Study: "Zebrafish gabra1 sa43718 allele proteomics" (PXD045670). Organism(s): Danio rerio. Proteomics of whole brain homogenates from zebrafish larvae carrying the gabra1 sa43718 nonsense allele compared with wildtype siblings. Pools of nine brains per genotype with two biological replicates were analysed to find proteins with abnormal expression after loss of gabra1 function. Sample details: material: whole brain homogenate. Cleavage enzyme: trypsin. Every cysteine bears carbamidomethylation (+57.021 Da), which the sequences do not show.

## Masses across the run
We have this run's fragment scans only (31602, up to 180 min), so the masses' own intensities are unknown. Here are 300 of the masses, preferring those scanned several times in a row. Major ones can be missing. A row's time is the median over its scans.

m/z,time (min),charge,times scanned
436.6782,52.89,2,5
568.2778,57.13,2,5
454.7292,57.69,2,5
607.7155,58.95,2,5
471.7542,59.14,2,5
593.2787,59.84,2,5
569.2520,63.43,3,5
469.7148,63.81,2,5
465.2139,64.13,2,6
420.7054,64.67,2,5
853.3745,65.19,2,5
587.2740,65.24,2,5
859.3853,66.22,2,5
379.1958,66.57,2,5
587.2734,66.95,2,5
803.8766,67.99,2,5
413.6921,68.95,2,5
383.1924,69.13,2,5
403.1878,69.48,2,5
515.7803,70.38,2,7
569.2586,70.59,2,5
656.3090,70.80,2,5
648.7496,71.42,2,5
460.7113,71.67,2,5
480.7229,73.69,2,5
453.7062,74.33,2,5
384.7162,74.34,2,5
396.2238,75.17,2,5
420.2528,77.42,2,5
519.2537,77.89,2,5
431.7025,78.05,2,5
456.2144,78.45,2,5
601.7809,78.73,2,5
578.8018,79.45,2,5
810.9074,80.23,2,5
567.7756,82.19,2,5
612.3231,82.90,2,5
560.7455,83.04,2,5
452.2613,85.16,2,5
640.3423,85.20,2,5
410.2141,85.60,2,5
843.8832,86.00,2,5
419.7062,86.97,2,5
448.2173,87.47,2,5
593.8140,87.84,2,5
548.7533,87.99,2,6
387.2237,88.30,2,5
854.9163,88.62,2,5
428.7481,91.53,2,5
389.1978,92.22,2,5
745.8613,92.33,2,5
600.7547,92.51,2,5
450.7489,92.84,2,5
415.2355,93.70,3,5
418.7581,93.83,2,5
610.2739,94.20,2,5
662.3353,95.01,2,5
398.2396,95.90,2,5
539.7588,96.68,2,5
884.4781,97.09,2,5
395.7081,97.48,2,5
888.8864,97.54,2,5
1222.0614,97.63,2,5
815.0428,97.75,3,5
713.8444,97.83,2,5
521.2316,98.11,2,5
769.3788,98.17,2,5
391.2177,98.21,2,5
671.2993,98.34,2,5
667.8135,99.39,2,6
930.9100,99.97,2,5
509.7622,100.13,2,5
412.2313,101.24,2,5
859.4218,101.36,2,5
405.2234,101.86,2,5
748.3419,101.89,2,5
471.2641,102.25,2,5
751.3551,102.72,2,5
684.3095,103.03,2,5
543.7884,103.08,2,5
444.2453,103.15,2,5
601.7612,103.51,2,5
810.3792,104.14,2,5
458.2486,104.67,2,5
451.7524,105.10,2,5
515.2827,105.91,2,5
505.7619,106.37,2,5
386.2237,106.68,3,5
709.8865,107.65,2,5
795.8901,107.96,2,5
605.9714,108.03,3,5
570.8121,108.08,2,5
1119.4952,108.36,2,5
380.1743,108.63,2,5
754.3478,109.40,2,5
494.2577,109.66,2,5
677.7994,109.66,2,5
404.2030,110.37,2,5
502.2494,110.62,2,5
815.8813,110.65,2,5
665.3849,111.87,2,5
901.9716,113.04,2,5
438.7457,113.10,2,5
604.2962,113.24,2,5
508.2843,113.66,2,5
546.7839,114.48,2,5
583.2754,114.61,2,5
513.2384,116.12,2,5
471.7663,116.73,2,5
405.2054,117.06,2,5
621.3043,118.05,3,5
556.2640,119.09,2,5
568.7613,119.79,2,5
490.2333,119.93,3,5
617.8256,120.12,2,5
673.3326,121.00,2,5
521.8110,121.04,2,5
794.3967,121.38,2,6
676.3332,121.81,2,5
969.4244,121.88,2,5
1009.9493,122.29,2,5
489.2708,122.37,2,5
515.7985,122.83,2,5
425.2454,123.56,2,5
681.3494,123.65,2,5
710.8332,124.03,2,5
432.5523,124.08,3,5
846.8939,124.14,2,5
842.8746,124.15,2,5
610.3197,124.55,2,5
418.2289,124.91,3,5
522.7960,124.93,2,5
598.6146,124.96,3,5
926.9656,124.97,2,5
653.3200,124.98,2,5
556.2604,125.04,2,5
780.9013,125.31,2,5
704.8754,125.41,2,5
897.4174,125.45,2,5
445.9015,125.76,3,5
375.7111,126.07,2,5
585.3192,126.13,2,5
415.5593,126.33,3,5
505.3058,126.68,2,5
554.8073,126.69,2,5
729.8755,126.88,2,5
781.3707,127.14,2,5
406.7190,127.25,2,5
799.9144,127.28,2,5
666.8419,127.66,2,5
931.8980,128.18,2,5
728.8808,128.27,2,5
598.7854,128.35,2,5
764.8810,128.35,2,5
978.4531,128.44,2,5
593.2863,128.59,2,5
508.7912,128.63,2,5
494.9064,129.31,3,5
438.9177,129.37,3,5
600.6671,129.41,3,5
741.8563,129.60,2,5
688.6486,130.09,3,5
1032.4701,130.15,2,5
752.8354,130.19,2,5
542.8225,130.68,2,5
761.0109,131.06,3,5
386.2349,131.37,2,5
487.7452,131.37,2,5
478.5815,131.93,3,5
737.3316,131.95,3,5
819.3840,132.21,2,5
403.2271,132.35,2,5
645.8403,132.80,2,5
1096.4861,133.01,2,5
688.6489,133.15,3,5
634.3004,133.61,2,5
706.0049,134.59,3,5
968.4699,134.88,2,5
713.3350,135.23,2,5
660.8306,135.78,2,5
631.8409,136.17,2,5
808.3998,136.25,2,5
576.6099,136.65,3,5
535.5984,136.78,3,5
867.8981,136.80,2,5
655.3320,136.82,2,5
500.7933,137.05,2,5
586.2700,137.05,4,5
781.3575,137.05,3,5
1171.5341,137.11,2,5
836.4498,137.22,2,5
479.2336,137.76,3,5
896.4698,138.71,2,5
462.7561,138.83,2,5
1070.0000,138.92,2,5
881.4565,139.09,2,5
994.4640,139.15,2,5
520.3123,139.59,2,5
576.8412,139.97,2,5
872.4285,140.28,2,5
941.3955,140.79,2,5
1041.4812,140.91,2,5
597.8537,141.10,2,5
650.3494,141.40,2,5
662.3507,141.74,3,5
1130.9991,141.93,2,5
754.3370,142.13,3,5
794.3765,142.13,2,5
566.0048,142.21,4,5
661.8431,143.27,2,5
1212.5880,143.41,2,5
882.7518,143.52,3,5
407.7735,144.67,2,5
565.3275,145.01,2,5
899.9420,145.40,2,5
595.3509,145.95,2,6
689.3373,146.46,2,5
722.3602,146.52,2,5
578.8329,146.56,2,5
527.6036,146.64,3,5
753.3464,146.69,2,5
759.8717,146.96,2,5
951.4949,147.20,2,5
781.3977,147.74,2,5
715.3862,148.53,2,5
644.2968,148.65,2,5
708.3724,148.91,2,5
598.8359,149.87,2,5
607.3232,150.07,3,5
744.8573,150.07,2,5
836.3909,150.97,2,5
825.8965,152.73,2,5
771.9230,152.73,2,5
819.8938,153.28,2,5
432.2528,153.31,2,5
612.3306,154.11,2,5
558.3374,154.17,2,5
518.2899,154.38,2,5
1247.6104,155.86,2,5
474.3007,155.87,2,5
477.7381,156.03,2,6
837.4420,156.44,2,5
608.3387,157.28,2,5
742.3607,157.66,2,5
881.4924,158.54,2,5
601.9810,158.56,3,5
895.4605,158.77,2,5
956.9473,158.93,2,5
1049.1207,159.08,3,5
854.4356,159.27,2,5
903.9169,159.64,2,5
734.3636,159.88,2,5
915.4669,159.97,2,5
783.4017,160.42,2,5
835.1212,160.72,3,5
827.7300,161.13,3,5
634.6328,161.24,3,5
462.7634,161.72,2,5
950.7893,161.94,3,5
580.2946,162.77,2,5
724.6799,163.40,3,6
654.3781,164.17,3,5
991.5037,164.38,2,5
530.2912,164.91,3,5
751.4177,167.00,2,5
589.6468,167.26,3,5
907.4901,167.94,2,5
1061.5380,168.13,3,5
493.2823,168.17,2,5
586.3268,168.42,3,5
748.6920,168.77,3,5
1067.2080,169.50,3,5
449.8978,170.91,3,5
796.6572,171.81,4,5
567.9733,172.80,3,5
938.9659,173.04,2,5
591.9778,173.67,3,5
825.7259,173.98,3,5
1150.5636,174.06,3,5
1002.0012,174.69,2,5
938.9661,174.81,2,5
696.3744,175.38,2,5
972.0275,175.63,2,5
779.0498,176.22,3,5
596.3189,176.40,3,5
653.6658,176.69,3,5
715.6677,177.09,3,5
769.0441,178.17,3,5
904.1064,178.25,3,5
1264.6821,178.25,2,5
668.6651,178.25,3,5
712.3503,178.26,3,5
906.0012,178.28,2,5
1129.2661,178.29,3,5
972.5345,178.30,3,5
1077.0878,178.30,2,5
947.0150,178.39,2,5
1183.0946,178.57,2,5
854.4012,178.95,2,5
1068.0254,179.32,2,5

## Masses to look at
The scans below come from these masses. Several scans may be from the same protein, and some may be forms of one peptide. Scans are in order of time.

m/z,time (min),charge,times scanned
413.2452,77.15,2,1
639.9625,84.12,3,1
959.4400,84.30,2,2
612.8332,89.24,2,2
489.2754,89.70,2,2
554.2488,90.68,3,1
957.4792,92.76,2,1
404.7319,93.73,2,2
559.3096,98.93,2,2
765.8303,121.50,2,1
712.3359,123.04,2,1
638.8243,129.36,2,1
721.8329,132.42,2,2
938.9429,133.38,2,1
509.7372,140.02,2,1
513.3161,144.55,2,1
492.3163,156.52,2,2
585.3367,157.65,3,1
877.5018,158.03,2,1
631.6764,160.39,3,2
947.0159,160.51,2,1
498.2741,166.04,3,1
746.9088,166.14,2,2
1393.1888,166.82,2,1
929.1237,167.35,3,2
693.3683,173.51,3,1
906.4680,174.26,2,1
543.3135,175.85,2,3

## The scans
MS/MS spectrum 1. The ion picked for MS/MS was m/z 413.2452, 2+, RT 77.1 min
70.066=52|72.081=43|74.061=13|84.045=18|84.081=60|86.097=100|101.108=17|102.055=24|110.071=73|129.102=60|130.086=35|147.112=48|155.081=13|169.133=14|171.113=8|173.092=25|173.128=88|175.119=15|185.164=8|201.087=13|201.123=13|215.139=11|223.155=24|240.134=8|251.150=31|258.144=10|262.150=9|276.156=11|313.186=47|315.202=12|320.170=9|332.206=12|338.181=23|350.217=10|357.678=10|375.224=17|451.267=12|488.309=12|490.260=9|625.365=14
Matched peaks: 147.112 y1 | 276.156 y2 | 375.224 y3 | 488.309 y4 | 625.365 y5 | 313.186 y5++ | 201.123 b2 | 338.181 b3 | 451.267 b4 | 129.102 y1-H2O | 130.086 y1-NH3 | 258.144 y2-H2O | 320.170 b3-H2O | 173.128 a2 | 223.155 int(IH-CO) | 251.150 int(IH) | 350.217 int(HIV) | 72.081 imm V | 84.045 imm E-H2O | 84.081 imm K-NH3 | 86.097 imm L/I | 101.108 imm K | 102.055 imm E | 110.071 imm H
Top hit: SIHIVEK
Probability correct: 99%
Protein: Titin isoform X1 (ttn.1, A0AC58GHJ4)

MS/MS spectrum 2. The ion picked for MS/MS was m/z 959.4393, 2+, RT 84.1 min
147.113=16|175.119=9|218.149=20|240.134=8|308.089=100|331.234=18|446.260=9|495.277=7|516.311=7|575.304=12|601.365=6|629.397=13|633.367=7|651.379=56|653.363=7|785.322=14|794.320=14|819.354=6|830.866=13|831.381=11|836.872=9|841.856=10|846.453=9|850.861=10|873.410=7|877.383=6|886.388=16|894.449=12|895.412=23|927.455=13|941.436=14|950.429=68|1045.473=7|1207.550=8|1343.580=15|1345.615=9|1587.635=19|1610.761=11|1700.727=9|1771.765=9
Matched peaks: 147.113 y1 | 218.149 y2 | 331.234 y3 | 446.260 y4 | 575.304 y5 | 1045.473 y9 | 1345.615 y12 | 830.866 y15++ | 873.410 b8 | 1343.580 b12 | 1587.635 b14 | 794.320 b14++ | 1700.727 b15 | 850.861 b15++ | 1771.765 b16 | 886.388 b16++ | 240.134 b2-H2O | 785.322 b14-H2O++ | 841.856 b15-H2O++ | 877.383 b16-H2O++ | 950.429 p-H2O++
Top hit: EKGEESGRPEEDEDLAK
Probability correct: 99%
Protein: Titin isoform X1 (ttn.1, A0AC58GHJ4)

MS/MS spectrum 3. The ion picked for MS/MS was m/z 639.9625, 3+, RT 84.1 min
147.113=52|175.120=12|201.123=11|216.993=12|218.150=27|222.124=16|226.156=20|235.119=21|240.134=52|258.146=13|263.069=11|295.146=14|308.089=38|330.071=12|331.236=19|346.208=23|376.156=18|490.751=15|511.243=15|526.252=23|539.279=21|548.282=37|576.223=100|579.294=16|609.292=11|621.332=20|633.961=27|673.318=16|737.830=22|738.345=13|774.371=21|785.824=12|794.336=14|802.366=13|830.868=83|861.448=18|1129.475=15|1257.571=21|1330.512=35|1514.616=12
Same neutral mass as scan 2, in a different charge state and at about the same time. Recurring here: scan 2's b14++, y1, y2, y3 and y15++.
Matched peaks: 147.113 y1 | 218.150 y2 | 331.236 y3 | 673.318 y12++ | 737.830 y13++ | 802.366 y14++ | 830.868 y15++ | 258.146 b2 | 794.336 b14++ | 201.123 y2-NH3 | 240.134 b2-H2O | 785.824 b14-NH3++ | 633.961 p-H2O+++
Top hit: EKGEESGRPEEDEDLAK
Probability correct: 90%
Protein: Titin isoform X1 (ttn.1, A0AC58GHJ4)

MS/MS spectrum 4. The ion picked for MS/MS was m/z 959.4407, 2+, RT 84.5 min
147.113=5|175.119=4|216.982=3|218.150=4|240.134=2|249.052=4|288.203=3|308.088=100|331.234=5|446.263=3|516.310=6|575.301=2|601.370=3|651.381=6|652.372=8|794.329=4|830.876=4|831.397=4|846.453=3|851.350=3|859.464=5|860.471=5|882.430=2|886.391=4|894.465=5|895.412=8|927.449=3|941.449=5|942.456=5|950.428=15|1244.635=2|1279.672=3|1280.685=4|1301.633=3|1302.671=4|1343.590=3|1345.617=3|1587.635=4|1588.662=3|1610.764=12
The same neutral mass as scan 3, at another charge and at about the same time. The peaks in common include scan 3's b14++, y1, y2, y3 and y15++.
Matched peaks: 147.113 y1 | 218.150 y2 | 331.234 y3 | 446.263 y4 | 575.301 y5 | 1345.617 y12 | 830.876 y15++ | 1343.590 b12 | 1587.635 b14 | 794.329 b14++ | 886.391 b16++ | 240.134 b2-H2O | 950.428 p-H2O++
Top hit: EKGEESGRPEEDEDLAK
Probability correct: 90%
Protein: Titin isoform X1 (ttn.1, A0AC58GHJ4)

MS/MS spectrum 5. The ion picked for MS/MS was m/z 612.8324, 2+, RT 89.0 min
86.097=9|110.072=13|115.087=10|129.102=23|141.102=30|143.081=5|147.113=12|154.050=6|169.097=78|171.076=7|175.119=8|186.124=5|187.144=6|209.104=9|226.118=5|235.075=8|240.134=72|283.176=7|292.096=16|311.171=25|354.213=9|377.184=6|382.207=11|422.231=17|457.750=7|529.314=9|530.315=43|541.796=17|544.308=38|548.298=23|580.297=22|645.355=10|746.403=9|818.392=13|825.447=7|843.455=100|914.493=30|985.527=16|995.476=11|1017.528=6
Matched peaks: 147.113 y1 | 544.308 y5 | 645.355 y6 | 746.403 y7 | 843.455 y8 | 422.231 y8++ | 914.493 y9 | 457.750 y9++ | 985.527 y10 | 541.796 y11++ | 143.081 b2 | 240.134 b3 | 311.171 b4 | 382.207 b5 | 129.102 y1-H2O | 825.447 y8-H2O | 115.087 a2 | 283.176 a4 | 354.213 a5 | 141.102 int(AP-CO) | 169.097 int(AP) | 226.118 int(PQ)
Top hit: AAPAAPTTPQATK
Probability correct: 99%
Protein: Titin isoform X1 (ttn.1, A0AC58GHJ4)

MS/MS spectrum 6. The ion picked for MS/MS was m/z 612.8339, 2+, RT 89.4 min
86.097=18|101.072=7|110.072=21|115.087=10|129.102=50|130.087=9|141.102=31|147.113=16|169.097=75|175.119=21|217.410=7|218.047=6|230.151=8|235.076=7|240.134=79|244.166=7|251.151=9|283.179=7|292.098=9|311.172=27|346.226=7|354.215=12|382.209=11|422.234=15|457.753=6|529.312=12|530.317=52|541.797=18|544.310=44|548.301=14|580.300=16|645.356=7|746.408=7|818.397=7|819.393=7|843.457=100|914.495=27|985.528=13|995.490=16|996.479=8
Same precursor as scan 5 and at about the same time. Shared peaks include that scan's y6, y7, y8, y8++, y9, y9++, y10 and y11++.
Matched peaks: 147.113 y1 | 544.310 y5 | 645.356 y6 | 746.408 y7 | 843.457 y8 | 422.234 y8++ | 914.495 y9 | 457.753 y9++ | 985.528 y10 | 541.797 y11++ | 240.134 b3 | 311.172 b4 | 382.209 b5 | 129.102 y1-H2O | 130.087 y1-NH3 | 230.151 y2-H2O | 115.087 a2 | 283.179 a4 | 354.215 a5 | 141.102 int(AP-CO) | 169.097 int(AP) | 101.072 imm Q
Top hit: AAPAAPTTPQATK
Probability correct: 99%
Protein: Titin isoform X1 (ttn.1, A0AC58GHJ4)

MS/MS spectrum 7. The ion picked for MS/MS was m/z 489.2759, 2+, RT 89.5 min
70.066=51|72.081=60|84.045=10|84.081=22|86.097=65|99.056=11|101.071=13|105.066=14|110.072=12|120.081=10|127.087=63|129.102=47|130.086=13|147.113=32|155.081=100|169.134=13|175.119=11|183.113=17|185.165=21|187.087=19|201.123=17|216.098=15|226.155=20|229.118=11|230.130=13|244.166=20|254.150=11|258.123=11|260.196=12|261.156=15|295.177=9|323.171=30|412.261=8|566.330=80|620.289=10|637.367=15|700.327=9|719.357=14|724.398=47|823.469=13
Matched peaks: 147.113 y1 | 244.166 y2 | 566.330 y6 | 637.367 y7 | 724.398 y8 | 823.469 y9 | 155.081 b2 | 254.150 b3 | 129.102 y1-H2O | 130.086 y1-NH3 | 323.171 b4-H2O | 127.087 a2 | 226.155 a3 | 70.066 imm P | 72.081 imm V | 84.081 imm K-NH3
Top hit: GPVSAPGPAPK
Probability correct: 99%
Protein: Titin isoform X1 (ttn.1, A0AC58GHJ4)

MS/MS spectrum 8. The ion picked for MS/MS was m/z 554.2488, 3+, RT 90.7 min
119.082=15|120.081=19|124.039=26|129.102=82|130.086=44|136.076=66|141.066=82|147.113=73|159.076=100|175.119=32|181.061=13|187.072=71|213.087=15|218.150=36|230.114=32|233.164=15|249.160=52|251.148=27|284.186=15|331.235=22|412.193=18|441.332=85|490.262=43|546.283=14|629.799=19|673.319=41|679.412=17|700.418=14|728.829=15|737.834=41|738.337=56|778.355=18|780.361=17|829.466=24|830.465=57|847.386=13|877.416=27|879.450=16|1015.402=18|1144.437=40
Relative to scan 2, the neutral mass is about 257.14 Da lighter. The peaks in common include that scan's y1, y2 and y3.
Matched peaks: 147.113 y1 | 218.150 y2 | 331.235 y3 | 629.799 y11++ | 673.319 y12++ | 737.834 y13++ | 187.072 b2 | 129.102 y1-H2O | 130.086 y1-NH3 | 728.829 y13-H2O++ | 159.076 a2 | 738.337 y13++ iso1
Top hit: GEESGRPEEDEDLAK
Probability correct: 90%
Protein: Titin isoform X1 (ttn.1, A0AC58GHJ4)

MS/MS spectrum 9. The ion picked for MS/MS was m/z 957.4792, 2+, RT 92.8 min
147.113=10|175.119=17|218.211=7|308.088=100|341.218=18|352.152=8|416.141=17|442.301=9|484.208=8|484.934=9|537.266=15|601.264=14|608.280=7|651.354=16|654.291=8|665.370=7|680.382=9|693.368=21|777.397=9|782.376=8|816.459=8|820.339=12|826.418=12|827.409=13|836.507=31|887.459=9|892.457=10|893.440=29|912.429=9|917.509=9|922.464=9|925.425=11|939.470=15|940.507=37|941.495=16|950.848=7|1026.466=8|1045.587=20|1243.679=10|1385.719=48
Matched peaks: 147.113 y1 | 1045.587 y9 | 1385.719 y12 | 693.368 y12++ | 416.141 b4
Top hit: GNDEIPNEPTDKTEVKK
Probability correct: 75%
Protein: Titin isoform X1 (ttn.1, A0AC58GHJ4), if the peptide is right

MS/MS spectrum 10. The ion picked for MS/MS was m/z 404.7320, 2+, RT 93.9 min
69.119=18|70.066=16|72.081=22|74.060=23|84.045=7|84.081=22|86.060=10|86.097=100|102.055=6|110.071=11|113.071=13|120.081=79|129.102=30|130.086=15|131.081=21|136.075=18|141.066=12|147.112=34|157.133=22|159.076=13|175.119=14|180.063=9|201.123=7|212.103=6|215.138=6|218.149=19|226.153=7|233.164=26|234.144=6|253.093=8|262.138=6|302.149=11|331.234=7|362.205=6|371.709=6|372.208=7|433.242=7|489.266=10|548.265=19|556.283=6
Matched peaks: 147.112 y1 | 218.149 y2 | 331.234 y3 | 159.076 b2 | 129.102 y1-H2O | 130.086 y1-NH3 | 201.123 y2-NH3 | 141.066 b2-H2O | 212.103 b3-H2O | 131.081 a2 | 362.205 int(TFI) | 433.242 int(ATFI) | 74.060 imm T | 84.081 imm K-NH3 | 86.097 imm L/I | 120.081 imm F
Top hit: GTATFIAK
Probability correct: 98%
Protein: Titin isoform X1 (ttn.1, A0AC58GHJ4)

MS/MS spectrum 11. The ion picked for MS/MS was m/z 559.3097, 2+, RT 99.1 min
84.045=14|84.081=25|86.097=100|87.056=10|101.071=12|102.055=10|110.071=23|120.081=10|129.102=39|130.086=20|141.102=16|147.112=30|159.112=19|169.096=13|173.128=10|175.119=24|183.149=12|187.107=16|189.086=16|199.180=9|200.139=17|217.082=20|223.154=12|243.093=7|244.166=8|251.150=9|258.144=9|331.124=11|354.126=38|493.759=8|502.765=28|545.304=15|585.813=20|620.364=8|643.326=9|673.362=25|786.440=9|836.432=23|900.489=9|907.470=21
Matched peaks: 147.112 y1 | 620.364 y6 | 836.432 y8 | 907.470 y9 | 502.765 y10++ | 129.102 y1-H2O | 130.086 y1-NH3 | 493.759 y10-H2O++ | 183.149 a2 | 84.045 imm E-H2O | 84.081 imm K-NH3 | 86.097 imm L/I | 102.055 imm E
Top hit: LPASETTGTLK
Probability correct: 99%
Protein: Titin isoform X1 (ttn.1, A0AC58GHJ4)

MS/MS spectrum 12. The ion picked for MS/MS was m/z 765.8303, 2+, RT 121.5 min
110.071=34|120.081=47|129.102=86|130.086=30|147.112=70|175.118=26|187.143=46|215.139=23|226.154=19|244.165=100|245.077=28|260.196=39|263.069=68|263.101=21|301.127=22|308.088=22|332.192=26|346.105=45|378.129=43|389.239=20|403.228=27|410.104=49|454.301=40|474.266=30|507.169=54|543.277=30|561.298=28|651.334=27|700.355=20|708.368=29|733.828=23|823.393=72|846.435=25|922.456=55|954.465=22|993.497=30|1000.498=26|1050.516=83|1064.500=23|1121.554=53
Matched peaks: 147.112 y1 | 332.192 y3 | 403.228 y4 | 474.266 y5 | 561.298 y6 | 708.368 y7 | 823.393 y8 | 922.456 y9 | 993.497 y10 | 1050.516 y11 | 1121.554 y12 | 263.069 b2 | 410.104 b3 | 129.102 y1-H2O | 130.086 y1-NH3 | 346.105 b3-CH4SO | 733.828 p-CH4SO++ | 263.101 int(DF) | 120.081 imm F
Top hit: M[Oxidation]DM[Oxidation]AGAVDFSAANAK
Probability correct: 99%
Protein: Titin isoform X1 (ttn.1, A0AC58GHJ4)

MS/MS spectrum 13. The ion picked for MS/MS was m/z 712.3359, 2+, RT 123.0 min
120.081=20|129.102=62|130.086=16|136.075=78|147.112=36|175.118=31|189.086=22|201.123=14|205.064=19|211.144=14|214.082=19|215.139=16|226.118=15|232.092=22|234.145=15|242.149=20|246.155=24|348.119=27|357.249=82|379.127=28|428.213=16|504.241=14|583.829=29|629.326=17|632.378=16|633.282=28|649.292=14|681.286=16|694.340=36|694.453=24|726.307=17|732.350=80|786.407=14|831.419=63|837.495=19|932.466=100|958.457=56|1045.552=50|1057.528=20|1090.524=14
Matched peaks: 175.118 y1 | 246.155 y2 | 504.241 y4 | 633.282 y5 | 732.350 y6 | 831.419 y7 | 932.466 y8 | 1045.552 y9 | 232.092 b3 | 379.127 b4 | 214.082 b3-H2O | 428.213 b5-CH4SO
Top hit: SSGM[Oxidation]LTVVEEEAR
Probability correct: 90%
Protein: Titin isoform X1 (ttn.1, A0AC58GHJ4)

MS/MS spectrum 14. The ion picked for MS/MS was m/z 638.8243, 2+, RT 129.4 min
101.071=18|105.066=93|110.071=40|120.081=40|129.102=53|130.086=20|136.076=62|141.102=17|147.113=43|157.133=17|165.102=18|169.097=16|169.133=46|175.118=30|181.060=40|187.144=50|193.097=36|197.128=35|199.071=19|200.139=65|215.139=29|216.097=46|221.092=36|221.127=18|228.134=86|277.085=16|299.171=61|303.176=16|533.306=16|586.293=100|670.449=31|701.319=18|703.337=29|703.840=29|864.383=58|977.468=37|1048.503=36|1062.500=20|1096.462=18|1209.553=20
Matched peaks: 175.118 y1 | 303.176 y2 | 586.293 y5 | 701.319 y6 | 864.383 y7 | 977.468 y8 | 1048.503 y9 | 228.134 b2 | 299.171 b3 | 200.139 a2 | 101.071 imm Q | 136.076 imm Y
Top hit: NLAIYDGPEQR picked at isotope +1
Probability correct: 90%

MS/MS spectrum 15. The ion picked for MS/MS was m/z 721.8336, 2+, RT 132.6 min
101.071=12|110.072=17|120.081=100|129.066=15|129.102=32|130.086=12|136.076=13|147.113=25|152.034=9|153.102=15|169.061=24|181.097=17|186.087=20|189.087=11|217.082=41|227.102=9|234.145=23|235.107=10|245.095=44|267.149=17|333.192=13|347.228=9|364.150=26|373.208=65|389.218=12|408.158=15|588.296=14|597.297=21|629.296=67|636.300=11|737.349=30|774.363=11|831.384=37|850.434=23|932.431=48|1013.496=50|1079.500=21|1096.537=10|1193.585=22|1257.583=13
Matched peaks: 147.113 y1 | 234.145 y2 | 347.228 y3 | 636.300 y5 | 737.349 y6 | 850.434 y7 | 1013.496 y8 | 1257.583 y10 | 629.296 y10++ | 186.087 b2 | 129.102 y1-H2O | 130.086 y1-NH3 | 1096.537 y9-CH4SO | 1193.585 y10-CH4SO | 597.297 y10-CH4SO++ | 169.061 b2-NH3 | 408.158 int(PM[Oxidation]Y) | 101.071 imm Q | 136.076 imm Y
Top hit: GQPM[Oxidation]YLTCELSK
Probability correct: 99%
Protein: Titin isoform X1 (ttn.1, A0AC58GHJ4)
Likely interfering peptide: TDFFTGGESGAPEK (2+), giving 217.082 b2 | 364.150 b3 | 373.208 y3 | 588.296 y6 | 774.363 y8 | 831.384 y9 | 932.431 y10 | 1079.500 y11

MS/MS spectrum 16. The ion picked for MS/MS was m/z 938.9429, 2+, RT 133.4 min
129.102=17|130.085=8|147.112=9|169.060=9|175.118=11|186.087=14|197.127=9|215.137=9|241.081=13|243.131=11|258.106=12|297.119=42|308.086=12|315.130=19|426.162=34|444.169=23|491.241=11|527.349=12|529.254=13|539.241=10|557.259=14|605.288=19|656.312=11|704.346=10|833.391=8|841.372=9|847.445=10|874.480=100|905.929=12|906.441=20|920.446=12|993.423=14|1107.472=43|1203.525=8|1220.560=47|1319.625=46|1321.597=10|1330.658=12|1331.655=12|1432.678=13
Matched peaks: 147.112 y1 | 491.241 y5 | 605.288 y6 | 704.346 y7 | 833.391 y8 | 993.423 y9 | 1107.472 y10 | 1220.560 y11 | 1319.625 y12 | 315.130 b3 | 444.169 b4 | 557.259 b5 | 129.102 y1-H2O | 130.085 y1-NH3 | 1203.525 y11-NH3 | 169.060 b2-H2O | 297.119 b3-H2O | 426.162 b4-H2O | 539.241 b5-H2O | 186.087 int(GQ) | 215.137 int(EI-CO) | 243.131 int(EI) | 258.106 int(QE)
Top hit: EGQEIVLNCEVNSEGAK picked at isotope +1
Probability correct: 99%
Protein: Titin isoform X1 (ttn.1, A0AC58GHJ4)

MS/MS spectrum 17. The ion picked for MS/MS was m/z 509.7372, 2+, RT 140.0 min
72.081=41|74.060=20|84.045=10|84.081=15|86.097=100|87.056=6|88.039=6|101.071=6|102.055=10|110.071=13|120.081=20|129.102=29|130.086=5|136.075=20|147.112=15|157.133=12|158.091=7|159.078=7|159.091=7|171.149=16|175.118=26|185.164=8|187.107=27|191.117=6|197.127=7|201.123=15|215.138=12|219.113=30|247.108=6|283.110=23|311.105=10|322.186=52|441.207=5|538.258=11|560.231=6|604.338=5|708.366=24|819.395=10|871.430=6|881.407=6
Matched peaks: 175.118 y1 | 322.186 y2 | 538.258 y4 | 708.366 y6 | 871.430 y7 | 311.105 b2 | 158.091 y1-NH3 | 247.108 b2-CH4SO | 283.110 a2 | 197.127 int(IT-H2O) | 215.138 int(IT) | 74.060 imm T | 86.097 imm L/I | 88.039 imm D | 120.081 imm F | 136.075 imm Y
Top hit: M[Oxidation]YGITDFR
Probability correct: 99%
Protein: Titin isoform X1 (ttn.1, A0AC58GHJ4)

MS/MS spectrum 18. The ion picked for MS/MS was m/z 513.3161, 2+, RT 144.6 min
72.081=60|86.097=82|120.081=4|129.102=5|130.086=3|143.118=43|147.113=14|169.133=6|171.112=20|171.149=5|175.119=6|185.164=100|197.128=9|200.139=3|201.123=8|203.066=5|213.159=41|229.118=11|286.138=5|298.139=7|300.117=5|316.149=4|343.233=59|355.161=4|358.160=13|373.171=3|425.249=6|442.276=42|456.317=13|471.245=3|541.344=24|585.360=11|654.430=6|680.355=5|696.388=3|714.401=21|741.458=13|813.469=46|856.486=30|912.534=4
Matched peaks: 147.113 y1 | 343.233 y3 | 456.317 y4 | 585.360 y5 | 714.401 y6 | 813.469 y7 | 912.534 y8 | 213.159 b2 | 129.102 y1-H2O | 130.086 y1-NH3 | 696.388 y6-H2O | 185.164 a2 | 169.133 int(PV-CO) | 197.128 int(PV) | 201.123 int(VE-CO) | 229.118 int(VE) | 358.160 int(VEE) | 471.245 int(VEEL) | 72.081 imm V | 86.097 imm L/I
Top hit: LVVEELPVK
Probability correct: 99%
Protein: Titin isoform X1 (ttn.1, A0AC58GHJ4)
Likely interfering peptide: AVDSLVPIGR (2+), giving 171.112 b2 | 175.119 y1 | 286.138 b3 | 373.171 b4 | 442.276 y4 | 541.344 y5 | 654.430 y6 | 741.458 y7 | 856.486 y8

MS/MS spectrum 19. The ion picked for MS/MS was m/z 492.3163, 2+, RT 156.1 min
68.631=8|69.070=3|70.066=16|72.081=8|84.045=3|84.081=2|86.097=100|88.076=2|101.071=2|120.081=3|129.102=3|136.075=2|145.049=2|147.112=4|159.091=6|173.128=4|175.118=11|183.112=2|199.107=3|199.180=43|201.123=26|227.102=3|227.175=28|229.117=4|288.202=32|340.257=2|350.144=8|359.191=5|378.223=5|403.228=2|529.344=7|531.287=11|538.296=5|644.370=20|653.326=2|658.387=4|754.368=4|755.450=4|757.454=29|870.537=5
Matched peaks: 175.118 y1 | 288.202 y2 | 403.228 y3 | 531.287 y4 | 644.370 y5 | 757.454 y6 | 870.537 y7 | 227.175 b2 | 340.257 b3 | 199.180 a2 | 201.123 int(DL-CO) | 229.117 int(DL) | 84.045 imm Q-NH3 | 86.097 imm L/I | 101.071 imm Q
Top hit: ILIIQDLR
Probability correct: 99%
Protein: Titin isoform X1 (ttn.1, A0AC58GHJ4)

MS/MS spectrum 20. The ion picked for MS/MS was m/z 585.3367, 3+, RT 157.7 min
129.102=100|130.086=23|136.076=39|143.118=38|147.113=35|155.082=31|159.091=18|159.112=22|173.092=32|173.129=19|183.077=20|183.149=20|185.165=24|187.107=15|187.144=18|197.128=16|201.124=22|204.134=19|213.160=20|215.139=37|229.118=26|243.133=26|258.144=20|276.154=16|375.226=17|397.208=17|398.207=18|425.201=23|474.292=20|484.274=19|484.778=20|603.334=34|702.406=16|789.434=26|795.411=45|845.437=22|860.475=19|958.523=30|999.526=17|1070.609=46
Matched peaks: 147.113 y1 | 276.154 y2 | 375.226 y3 | 474.292 y4 | 603.334 y5 | 702.406 y6 | 789.434 y7 | 860.475 y8 | 1070.609 y10 | 129.102 y1-H2O | 130.086 y1-NH3 | 258.144 y2-H2O | 183.077 b2-H2O | 425.201 b4-H2O | 173.092 a2
Top hit: EAEILKPLASVEVVEK
Probability correct: 99%
Protein: Titin isoform X1 (ttn.1, A0AC58GHJ4)

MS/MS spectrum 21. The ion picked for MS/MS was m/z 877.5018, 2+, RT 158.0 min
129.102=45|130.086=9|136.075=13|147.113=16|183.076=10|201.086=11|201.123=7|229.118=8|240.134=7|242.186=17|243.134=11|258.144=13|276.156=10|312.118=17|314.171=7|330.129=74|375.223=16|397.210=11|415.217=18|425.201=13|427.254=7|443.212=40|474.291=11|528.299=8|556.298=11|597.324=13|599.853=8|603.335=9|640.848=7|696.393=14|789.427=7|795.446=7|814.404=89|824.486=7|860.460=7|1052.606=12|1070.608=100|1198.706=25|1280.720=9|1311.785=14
Same neutral mass as scan 20, at another charge and at about the same time. Recurring here: that scan's y1, y2, y3, y4, y5, y7, y8 and y10.
Matched peaks: 147.113 y1 | 276.156 y2 | 375.223 y3 | 474.291 y4 | 603.335 y5 | 789.427 y7 | 860.460 y8 | 1070.608 y10 | 1198.706 y11 | 599.853 y11++ | 1311.785 y12 | 201.086 b2 | 330.129 b3 | 443.212 b4 | 556.298 b5 | 1052.606 b10 | 1280.720 b12 | 640.848 b12++ | 129.102 y1-H2O | 130.086 y1-NH3 | 258.144 y2-H2O | 183.076 b2-H2O | 312.118 b3-H2O | 425.201 b4-H2O | 795.446 b15-H2O++ | 415.217 a4 | 528.299 a5 | 201.123 int(VE-CO) | 229.118 int(VE) | 242.186 int(LK) | 243.134 int(EI) | 314.171 int(AEI) | 427.254 int(AEIL) | 597.324 int(PLASVE)
Top hit: EAEILKPLASVEVVEK
Probability correct: 99%
Protein: Titin isoform X1 (ttn.1, A0AC58GHJ4)

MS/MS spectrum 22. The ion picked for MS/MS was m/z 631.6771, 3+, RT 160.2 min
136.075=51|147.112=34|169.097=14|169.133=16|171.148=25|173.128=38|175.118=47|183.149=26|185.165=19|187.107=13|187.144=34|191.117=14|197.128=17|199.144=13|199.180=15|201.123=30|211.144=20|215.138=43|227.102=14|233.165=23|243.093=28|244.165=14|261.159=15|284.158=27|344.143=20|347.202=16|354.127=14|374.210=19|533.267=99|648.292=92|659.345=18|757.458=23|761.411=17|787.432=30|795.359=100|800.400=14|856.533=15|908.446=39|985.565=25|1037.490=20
Matched peaks: 175.118 y1 | 347.202 y3 | 533.267 y5 | 648.292 y6 | 795.359 y7 | 908.446 y8 | 1037.490 y9 | 199.144 b2 | 757.458 b7 | 856.533 b8 | 985.565 b9 | 171.148 a2 | 183.149 int(PI-CO) | 211.144 int(PI) | 233.165 int(LF-CO) | 261.159 int(LF) | 136.075 imm Y
Top hit: VVKPIYGVELFDGETAR
Probability correct: 99%
Protein: Titin isoform X1 (ttn.1, A0AC58GHJ4)

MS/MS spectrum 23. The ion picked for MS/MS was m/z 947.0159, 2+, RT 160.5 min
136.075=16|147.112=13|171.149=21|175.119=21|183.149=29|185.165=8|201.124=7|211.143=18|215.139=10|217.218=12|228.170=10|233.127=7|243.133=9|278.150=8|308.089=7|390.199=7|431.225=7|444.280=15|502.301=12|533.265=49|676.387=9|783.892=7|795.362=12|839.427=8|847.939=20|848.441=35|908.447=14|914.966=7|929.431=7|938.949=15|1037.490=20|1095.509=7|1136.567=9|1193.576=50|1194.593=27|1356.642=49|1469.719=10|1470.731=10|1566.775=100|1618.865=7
Same neutral mass as scan 22, at another charge and at about the same time. The peaks in common include scan 22's y1, y5, y7, y8 and y9.
Matched peaks: 175.119 y1 | 533.265 y5 | 795.362 y7 | 908.447 y8 | 1037.490 y9 | 1136.567 y10 | 1193.576 y11 | 1356.642 y12 | 1469.719 y13 | 1566.775 y14 | 783.892 y14++ | 847.939 y15++ | 839.427 y15-NH3++ | 171.149 a2 | 183.149 int(PI-CO) | 211.143 int(PI) | 215.139 int(EL-CO) | 228.170 int(VK) | 243.133 int(EL) | 390.199 int(ELF) | 431.225 int(PIYG) | 502.301 int(KPIY) | 136.075 imm Y | 848.441 y15++ iso1 | 1470.731 y13 iso1
Top hit: VVKPIYGVELFDGETAR
Probability correct: 90%
Protein: Titin isoform X1 (ttn.1, A0AC58GHJ4)

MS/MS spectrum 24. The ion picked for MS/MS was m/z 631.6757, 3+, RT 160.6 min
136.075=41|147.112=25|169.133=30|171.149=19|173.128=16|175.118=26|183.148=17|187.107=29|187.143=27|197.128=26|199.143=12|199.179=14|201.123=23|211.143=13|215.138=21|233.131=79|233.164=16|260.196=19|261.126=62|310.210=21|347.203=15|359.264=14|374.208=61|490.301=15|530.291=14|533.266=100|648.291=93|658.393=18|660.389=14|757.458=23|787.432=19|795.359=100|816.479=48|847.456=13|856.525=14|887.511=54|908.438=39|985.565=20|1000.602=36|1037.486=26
Same precursor as scan 22 and at about the same time. Shared peaks include scan 22's b9, y1, y3, y5, y6, y7, y8 and y9.
Matched peaks: 175.118 y1 | 347.203 y3 | 533.266 y5 | 648.291 y6 | 795.359 y7 | 908.438 y8 | 1037.486 y9 | 199.143 b2 | 757.458 b7 | 856.525 b8 | 985.565 b9 | 310.210 b3-NH3 | 171.149 a2 | 183.148 int(PI-CO) | 211.143 int(PI) | 374.208 int(PIY) | 530.291 int(PIYGV) | 136.075 imm Y
Top hit: VVKPIYGVELFDGETAR
Probability correct: 99%
Protein: Titin isoform X1 (ttn.1, A0AC58GHJ4)

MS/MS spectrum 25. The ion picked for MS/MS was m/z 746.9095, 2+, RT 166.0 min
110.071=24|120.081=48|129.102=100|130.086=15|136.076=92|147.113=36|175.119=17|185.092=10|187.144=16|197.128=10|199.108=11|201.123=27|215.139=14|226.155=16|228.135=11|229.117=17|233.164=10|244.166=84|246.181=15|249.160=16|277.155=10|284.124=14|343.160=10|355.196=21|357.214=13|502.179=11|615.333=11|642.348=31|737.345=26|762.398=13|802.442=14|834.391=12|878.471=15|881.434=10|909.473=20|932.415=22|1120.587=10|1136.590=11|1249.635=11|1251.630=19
Matched peaks: 147.113 y1 | 244.166 y2 | 615.333 y5 | 762.398 y6 | 909.473 y7 | 1136.590 y9 | 1251.630 y10 | 357.214 b3 | 878.471 b7 | 1120.587 b9 | 1249.635 b10 | 129.102 y1-H2O | 130.086 y1-NH3 | 226.155 y2-H2O | 355.196 y3-H2O | 343.160 int(LDN) | 120.081 imm F
Top hit: KLDNLFFIEEPK
Probability correct: 99%
Protein: Titin isoform X1 (ttn.1, A0AC58GHJ4)

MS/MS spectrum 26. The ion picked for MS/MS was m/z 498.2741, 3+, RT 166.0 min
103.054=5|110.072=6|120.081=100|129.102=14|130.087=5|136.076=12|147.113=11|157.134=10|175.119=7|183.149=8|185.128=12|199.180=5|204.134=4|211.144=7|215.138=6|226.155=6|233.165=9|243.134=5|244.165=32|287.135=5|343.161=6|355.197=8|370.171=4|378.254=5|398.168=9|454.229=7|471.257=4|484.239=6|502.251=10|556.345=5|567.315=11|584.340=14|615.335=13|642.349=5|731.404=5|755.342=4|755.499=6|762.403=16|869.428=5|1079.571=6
The same neutral mass as scan 25, in a different charge state and at about the same time. The peaks in common include scan 25's y1, y2, y5 and y6.
Matched peaks: 147.113 y1 | 244.165 y2 | 502.251 y4 | 615.335 y5 | 762.403 y6 | 471.257 b4 | 584.340 b5 | 731.404 b6 | 129.102 y1-H2O | 130.087 y1-NH3 | 226.155 y2-H2O | 355.197 y3-H2O | 484.239 y4-H2O | 454.229 b4-NH3 | 567.315 b5-NH3 | 556.345 a5 | 215.138 int(IE-CO) | 243.134 int(IE) | 343.161 int(LDN) | 120.081 imm F
Top hit: KLDNLFFIEEPK
Probability correct: 99%
Protein: Titin isoform X1 (ttn.1, A0AC58GHJ4)

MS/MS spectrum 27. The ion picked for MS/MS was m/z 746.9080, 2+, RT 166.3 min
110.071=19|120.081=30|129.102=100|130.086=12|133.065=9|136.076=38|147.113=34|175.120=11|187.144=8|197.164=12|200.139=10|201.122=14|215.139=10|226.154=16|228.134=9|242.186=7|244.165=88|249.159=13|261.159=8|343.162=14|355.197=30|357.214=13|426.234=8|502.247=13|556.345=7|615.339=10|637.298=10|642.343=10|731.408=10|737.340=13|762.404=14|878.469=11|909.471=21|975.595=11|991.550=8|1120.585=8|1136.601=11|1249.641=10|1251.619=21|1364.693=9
Same neutral mass as scan 26, at another charge and at about the same time. Shared peaks include scan 26's b6, y1, y2, y4, y5 and y6.
Matched peaks: 147.113 y1 | 244.165 y2 | 502.247 y4 | 615.339 y5 | 762.404 y6 | 909.471 y7 | 1136.601 y9 | 1251.619 y10 | 1364.693 y11 | 242.186 b2 | 357.214 b3 | 731.408 b6 | 878.469 b7 | 991.550 b8 | 1120.585 b9 | 1249.641 b10 | 129.102 y1-H2O | 130.086 y1-NH3 | 226.154 y2-H2O | 355.197 y3-H2O | 200.139 int(NL-CO) | 228.134 int(NL) | 261.159 int(LF) | 343.162 int(LDN) | 120.081 imm F
Top hit: KLDNLFFIEEPK
Probability correct: 99%
Protein: Titin isoform X1 (ttn.1, A0AC58GHJ4)

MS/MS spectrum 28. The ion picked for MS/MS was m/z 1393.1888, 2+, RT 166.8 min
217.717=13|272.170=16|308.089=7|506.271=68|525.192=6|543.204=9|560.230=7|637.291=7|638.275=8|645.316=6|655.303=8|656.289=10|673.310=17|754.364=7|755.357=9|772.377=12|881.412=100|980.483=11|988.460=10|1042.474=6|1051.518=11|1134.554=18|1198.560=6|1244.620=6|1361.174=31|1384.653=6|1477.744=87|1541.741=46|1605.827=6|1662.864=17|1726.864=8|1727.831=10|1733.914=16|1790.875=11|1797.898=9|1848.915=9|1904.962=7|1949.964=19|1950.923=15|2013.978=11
Matched peaks: 272.170 y2 | 506.271 y4 | 881.412 y7 | 980.483 y8 | 1051.518 y9 | 1198.560 y10 | 1541.741 y13 | 1726.864 y15 | 1797.898 y16 | 2013.978 y18 | 560.230 b5 | 673.310 b6 | 772.377 b7 | 988.460 b9 | 1244.620 b12 | 1904.962 b18 | 1134.554 y10-CH4SO | 1477.744 y13-CH4SO | 1662.864 y15-CH4SO | 1848.915 y17-CH4SO | 1949.964 y18-CH4SO | 543.204 b5-NH3 | 655.303 b6-H2O | 656.289 b6-NH3 | 754.364 b7-H2O | 755.357 b7-NH3 | 1042.474 b10-NH3 | 645.316 a6 | 1361.174 p-CH4SO++ | 1384.653 p-NH3++
Top hit: TTDQNLVTDAGKPFVM[Oxidation]AVPYDAYPR
Probability correct: 90%
Protein: Titin isoform X1 (ttn.1, A0AC58GHJ4)

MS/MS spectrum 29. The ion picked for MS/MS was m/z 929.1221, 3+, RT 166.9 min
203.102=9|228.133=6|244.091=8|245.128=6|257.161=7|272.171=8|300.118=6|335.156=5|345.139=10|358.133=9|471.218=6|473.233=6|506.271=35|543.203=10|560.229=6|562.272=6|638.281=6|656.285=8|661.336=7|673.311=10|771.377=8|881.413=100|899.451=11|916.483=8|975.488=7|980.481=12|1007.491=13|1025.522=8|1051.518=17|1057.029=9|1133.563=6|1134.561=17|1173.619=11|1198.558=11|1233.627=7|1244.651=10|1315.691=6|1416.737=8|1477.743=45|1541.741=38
The same neutral mass as scan 28, at another charge and at about the same time. The peaks in common include scan 28's b6, y2, y4, y7, y8, y9, y10 and y13.
Matched peaks: 272.171 y2 | 506.271 y4 | 881.413 y7 | 980.481 y8 | 1051.518 y9 | 1198.558 y10 | 1541.741 y13 | 771.377 y13++ | 899.451 y16++ | 1007.491 y18++ | 1057.029 y19++ | 203.102 b2 | 560.229 b5 | 673.311 b6 | 245.128 y4-NH3++ | 1134.561 y10-CH4SO | 1233.627 y11-CH4SO | 1477.743 y13-CH4SO | 975.488 y18-CH4SO++ | 300.118 b3-H2O | 543.203 b5-NH3 | 656.285 b6-NH3 | 228.133 int(NL) | 244.091 int(DQ) | 257.161 int(AGK) | 345.139 int(TDQ) | 358.133 int(DQN) | 471.218 int(DQNL) | 661.336 int(PFVM[Oxidation]AV)
Top hit: TTDQNLVTDAGKPFVM[Oxidation]AVPYDAYPR
Probability correct: 99%
Protein: Titin isoform X1 (ttn.1, A0AC58GHJ4)

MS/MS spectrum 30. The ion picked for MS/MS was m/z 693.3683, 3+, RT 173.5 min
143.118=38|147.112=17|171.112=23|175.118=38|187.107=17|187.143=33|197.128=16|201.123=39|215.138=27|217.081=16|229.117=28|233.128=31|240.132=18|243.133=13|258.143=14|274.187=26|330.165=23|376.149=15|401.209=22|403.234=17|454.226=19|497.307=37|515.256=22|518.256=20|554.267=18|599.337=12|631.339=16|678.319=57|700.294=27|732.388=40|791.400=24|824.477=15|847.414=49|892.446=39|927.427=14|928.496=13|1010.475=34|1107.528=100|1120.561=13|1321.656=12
Matched peaks: 147.112 y1 | 497.307 y5 | 824.477 y8 | 700.294 b7 | 927.427 b9 | 791.400 b15++
Top hit: HGTGEAFINLDVIDVPGPVK
Probability correct: 90%
Protein: Titin isoform X1 (ttn.1, A0AC58GHJ4)

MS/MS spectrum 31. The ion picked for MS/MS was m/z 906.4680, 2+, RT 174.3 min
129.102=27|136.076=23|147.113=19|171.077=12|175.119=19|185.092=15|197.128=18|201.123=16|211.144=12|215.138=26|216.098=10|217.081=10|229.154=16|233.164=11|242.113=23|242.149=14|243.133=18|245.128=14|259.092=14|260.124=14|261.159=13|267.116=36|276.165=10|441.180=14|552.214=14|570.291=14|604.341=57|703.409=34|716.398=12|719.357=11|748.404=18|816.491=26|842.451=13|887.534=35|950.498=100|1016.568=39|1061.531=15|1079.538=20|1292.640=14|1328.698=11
Matched peaks: 147.113 y1 | 950.498 y8 | 1079.538 y9 | 1292.640 y11 | 260.124 b3 | 129.102 y1-H2O | 1061.531 y9-H2O | 171.077 b2-H2O | 242.113 b3-H2O | 570.291 int(PPFVE)
Top hit: TSAFLNVEPPFVEFSK
Probability correct: 90%
Protein: Titin isoform X1 (ttn.1, A0AC58GHJ4)

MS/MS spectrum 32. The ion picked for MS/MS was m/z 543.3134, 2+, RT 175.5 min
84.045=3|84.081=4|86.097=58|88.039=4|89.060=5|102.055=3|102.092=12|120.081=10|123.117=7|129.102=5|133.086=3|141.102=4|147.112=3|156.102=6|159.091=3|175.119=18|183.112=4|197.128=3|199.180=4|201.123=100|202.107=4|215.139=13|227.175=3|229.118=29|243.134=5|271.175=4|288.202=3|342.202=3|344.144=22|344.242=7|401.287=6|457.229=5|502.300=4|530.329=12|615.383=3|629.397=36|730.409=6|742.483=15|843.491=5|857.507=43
Matched peaks: 175.119 y1 | 288.202 y2 | 401.287 y3 | 530.329 y4 | 629.397 y5 | 742.483 y6 | 857.507 y7 | 229.118 b2 | 344.144 b3 | 457.229 b4 | 271.175 y2-NH3 | 88.039 a1 | 201.123 a2 | 199.180 int(LL-CO) | 215.139 int(EL-CO) | 227.175 int(LL) | 243.134 int(EL) | 342.202 int(IDI) | 84.045 imm E-H2O | 86.097 imm L/I | 102.055 imm E
Top hit: DIDIVELLR
Probability correct: 99%
Protein: Titin isoform X1 (ttn.1, A0AC58GHJ4)

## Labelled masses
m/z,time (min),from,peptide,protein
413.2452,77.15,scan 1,SIHIVEK,ttn.1
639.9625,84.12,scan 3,EKGEESGRPEEDEDLAK,ttn.1
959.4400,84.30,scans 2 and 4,EKGEESGRPEEDEDLAK,ttn.1
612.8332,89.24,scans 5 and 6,AAPAAPTTPQATK,ttn.1
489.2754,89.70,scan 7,GPVSAPGPAPK,ttn.1
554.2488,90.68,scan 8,GEESGRPEEDEDLAK,ttn.1
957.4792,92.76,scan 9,GNDEIPNEPTDKTEVKK (uncertain),"ttn.1, if the peptide is right"
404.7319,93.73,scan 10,GTATFIAK,ttn.1
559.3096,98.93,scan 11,LPASETTGTLK,ttn.1
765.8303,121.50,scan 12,M[Oxidation]DM[Oxidation]AGAVDFSAANAK,ttn.1
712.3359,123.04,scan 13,SSGM[Oxidation]LTVVEEEAR,ttn.1
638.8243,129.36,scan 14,NLAIYDGPEQR picked at isotope +1,-
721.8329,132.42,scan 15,GQPM[Oxidation]YLTCELSK,ttn.1
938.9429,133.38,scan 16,EGQEIVLNCEVNSEGAK picked at isotope +1,ttn.1
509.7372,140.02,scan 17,M[Oxidation]YGITDFR,ttn.1
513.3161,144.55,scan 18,LVVEELPVK,ttn.1
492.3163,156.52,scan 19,ILIIQDLR,ttn.1
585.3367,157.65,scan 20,EAEILKPLASVEVVEK,ttn.1
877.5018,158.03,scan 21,EAEILKPLASVEVVEK,ttn.1
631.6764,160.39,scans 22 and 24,VVKPIYGVELFDGETAR,ttn.1
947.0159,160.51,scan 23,VVKPIYGVELFDGETAR,ttn.1
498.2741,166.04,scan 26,KLDNLFFIEEPK,ttn.1
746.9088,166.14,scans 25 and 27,KLDNLFFIEEPK,ttn.1
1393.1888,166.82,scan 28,TTDQNLVTDAGKPFVM[Oxidation]AVPYDAYPR,ttn.1
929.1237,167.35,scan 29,TTDQNLVTDAGKPFVM[Oxidation]AVPYDAYPR,ttn.1
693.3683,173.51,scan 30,HGTGEAFINLDVIDVPGPVK,ttn.1
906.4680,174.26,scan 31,TSAFLNVEPPFVEFSK,ttn.1
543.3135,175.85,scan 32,DIDIVELLR,ttn.1

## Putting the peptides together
- Scans 1, 2, 3, 4, 5, 6, 7, 8, 10, 11, 12, 13, 15, 16, 17, 18, 19, 20, 21, 22, 23, 24, 25, 26, 27, 28, 29, 30, 31 and 32: 21 peptides of Titin isoform X1 (ttn.1, A0AC58GHJ4). These scans cover residues 3581-3620, 3716-3724, 3737-3744, 3756-3772, 4729-4739, 5482-5490, 5504-5515, 5670-5685, 6028-6044, 6445-6459, 6638-6653, 6727-6739, 6793-6800, 6811-6821, 6928-6944, 7279-7303 and 7350-7369 of its 27553 residues. Scan 9 may belong here too.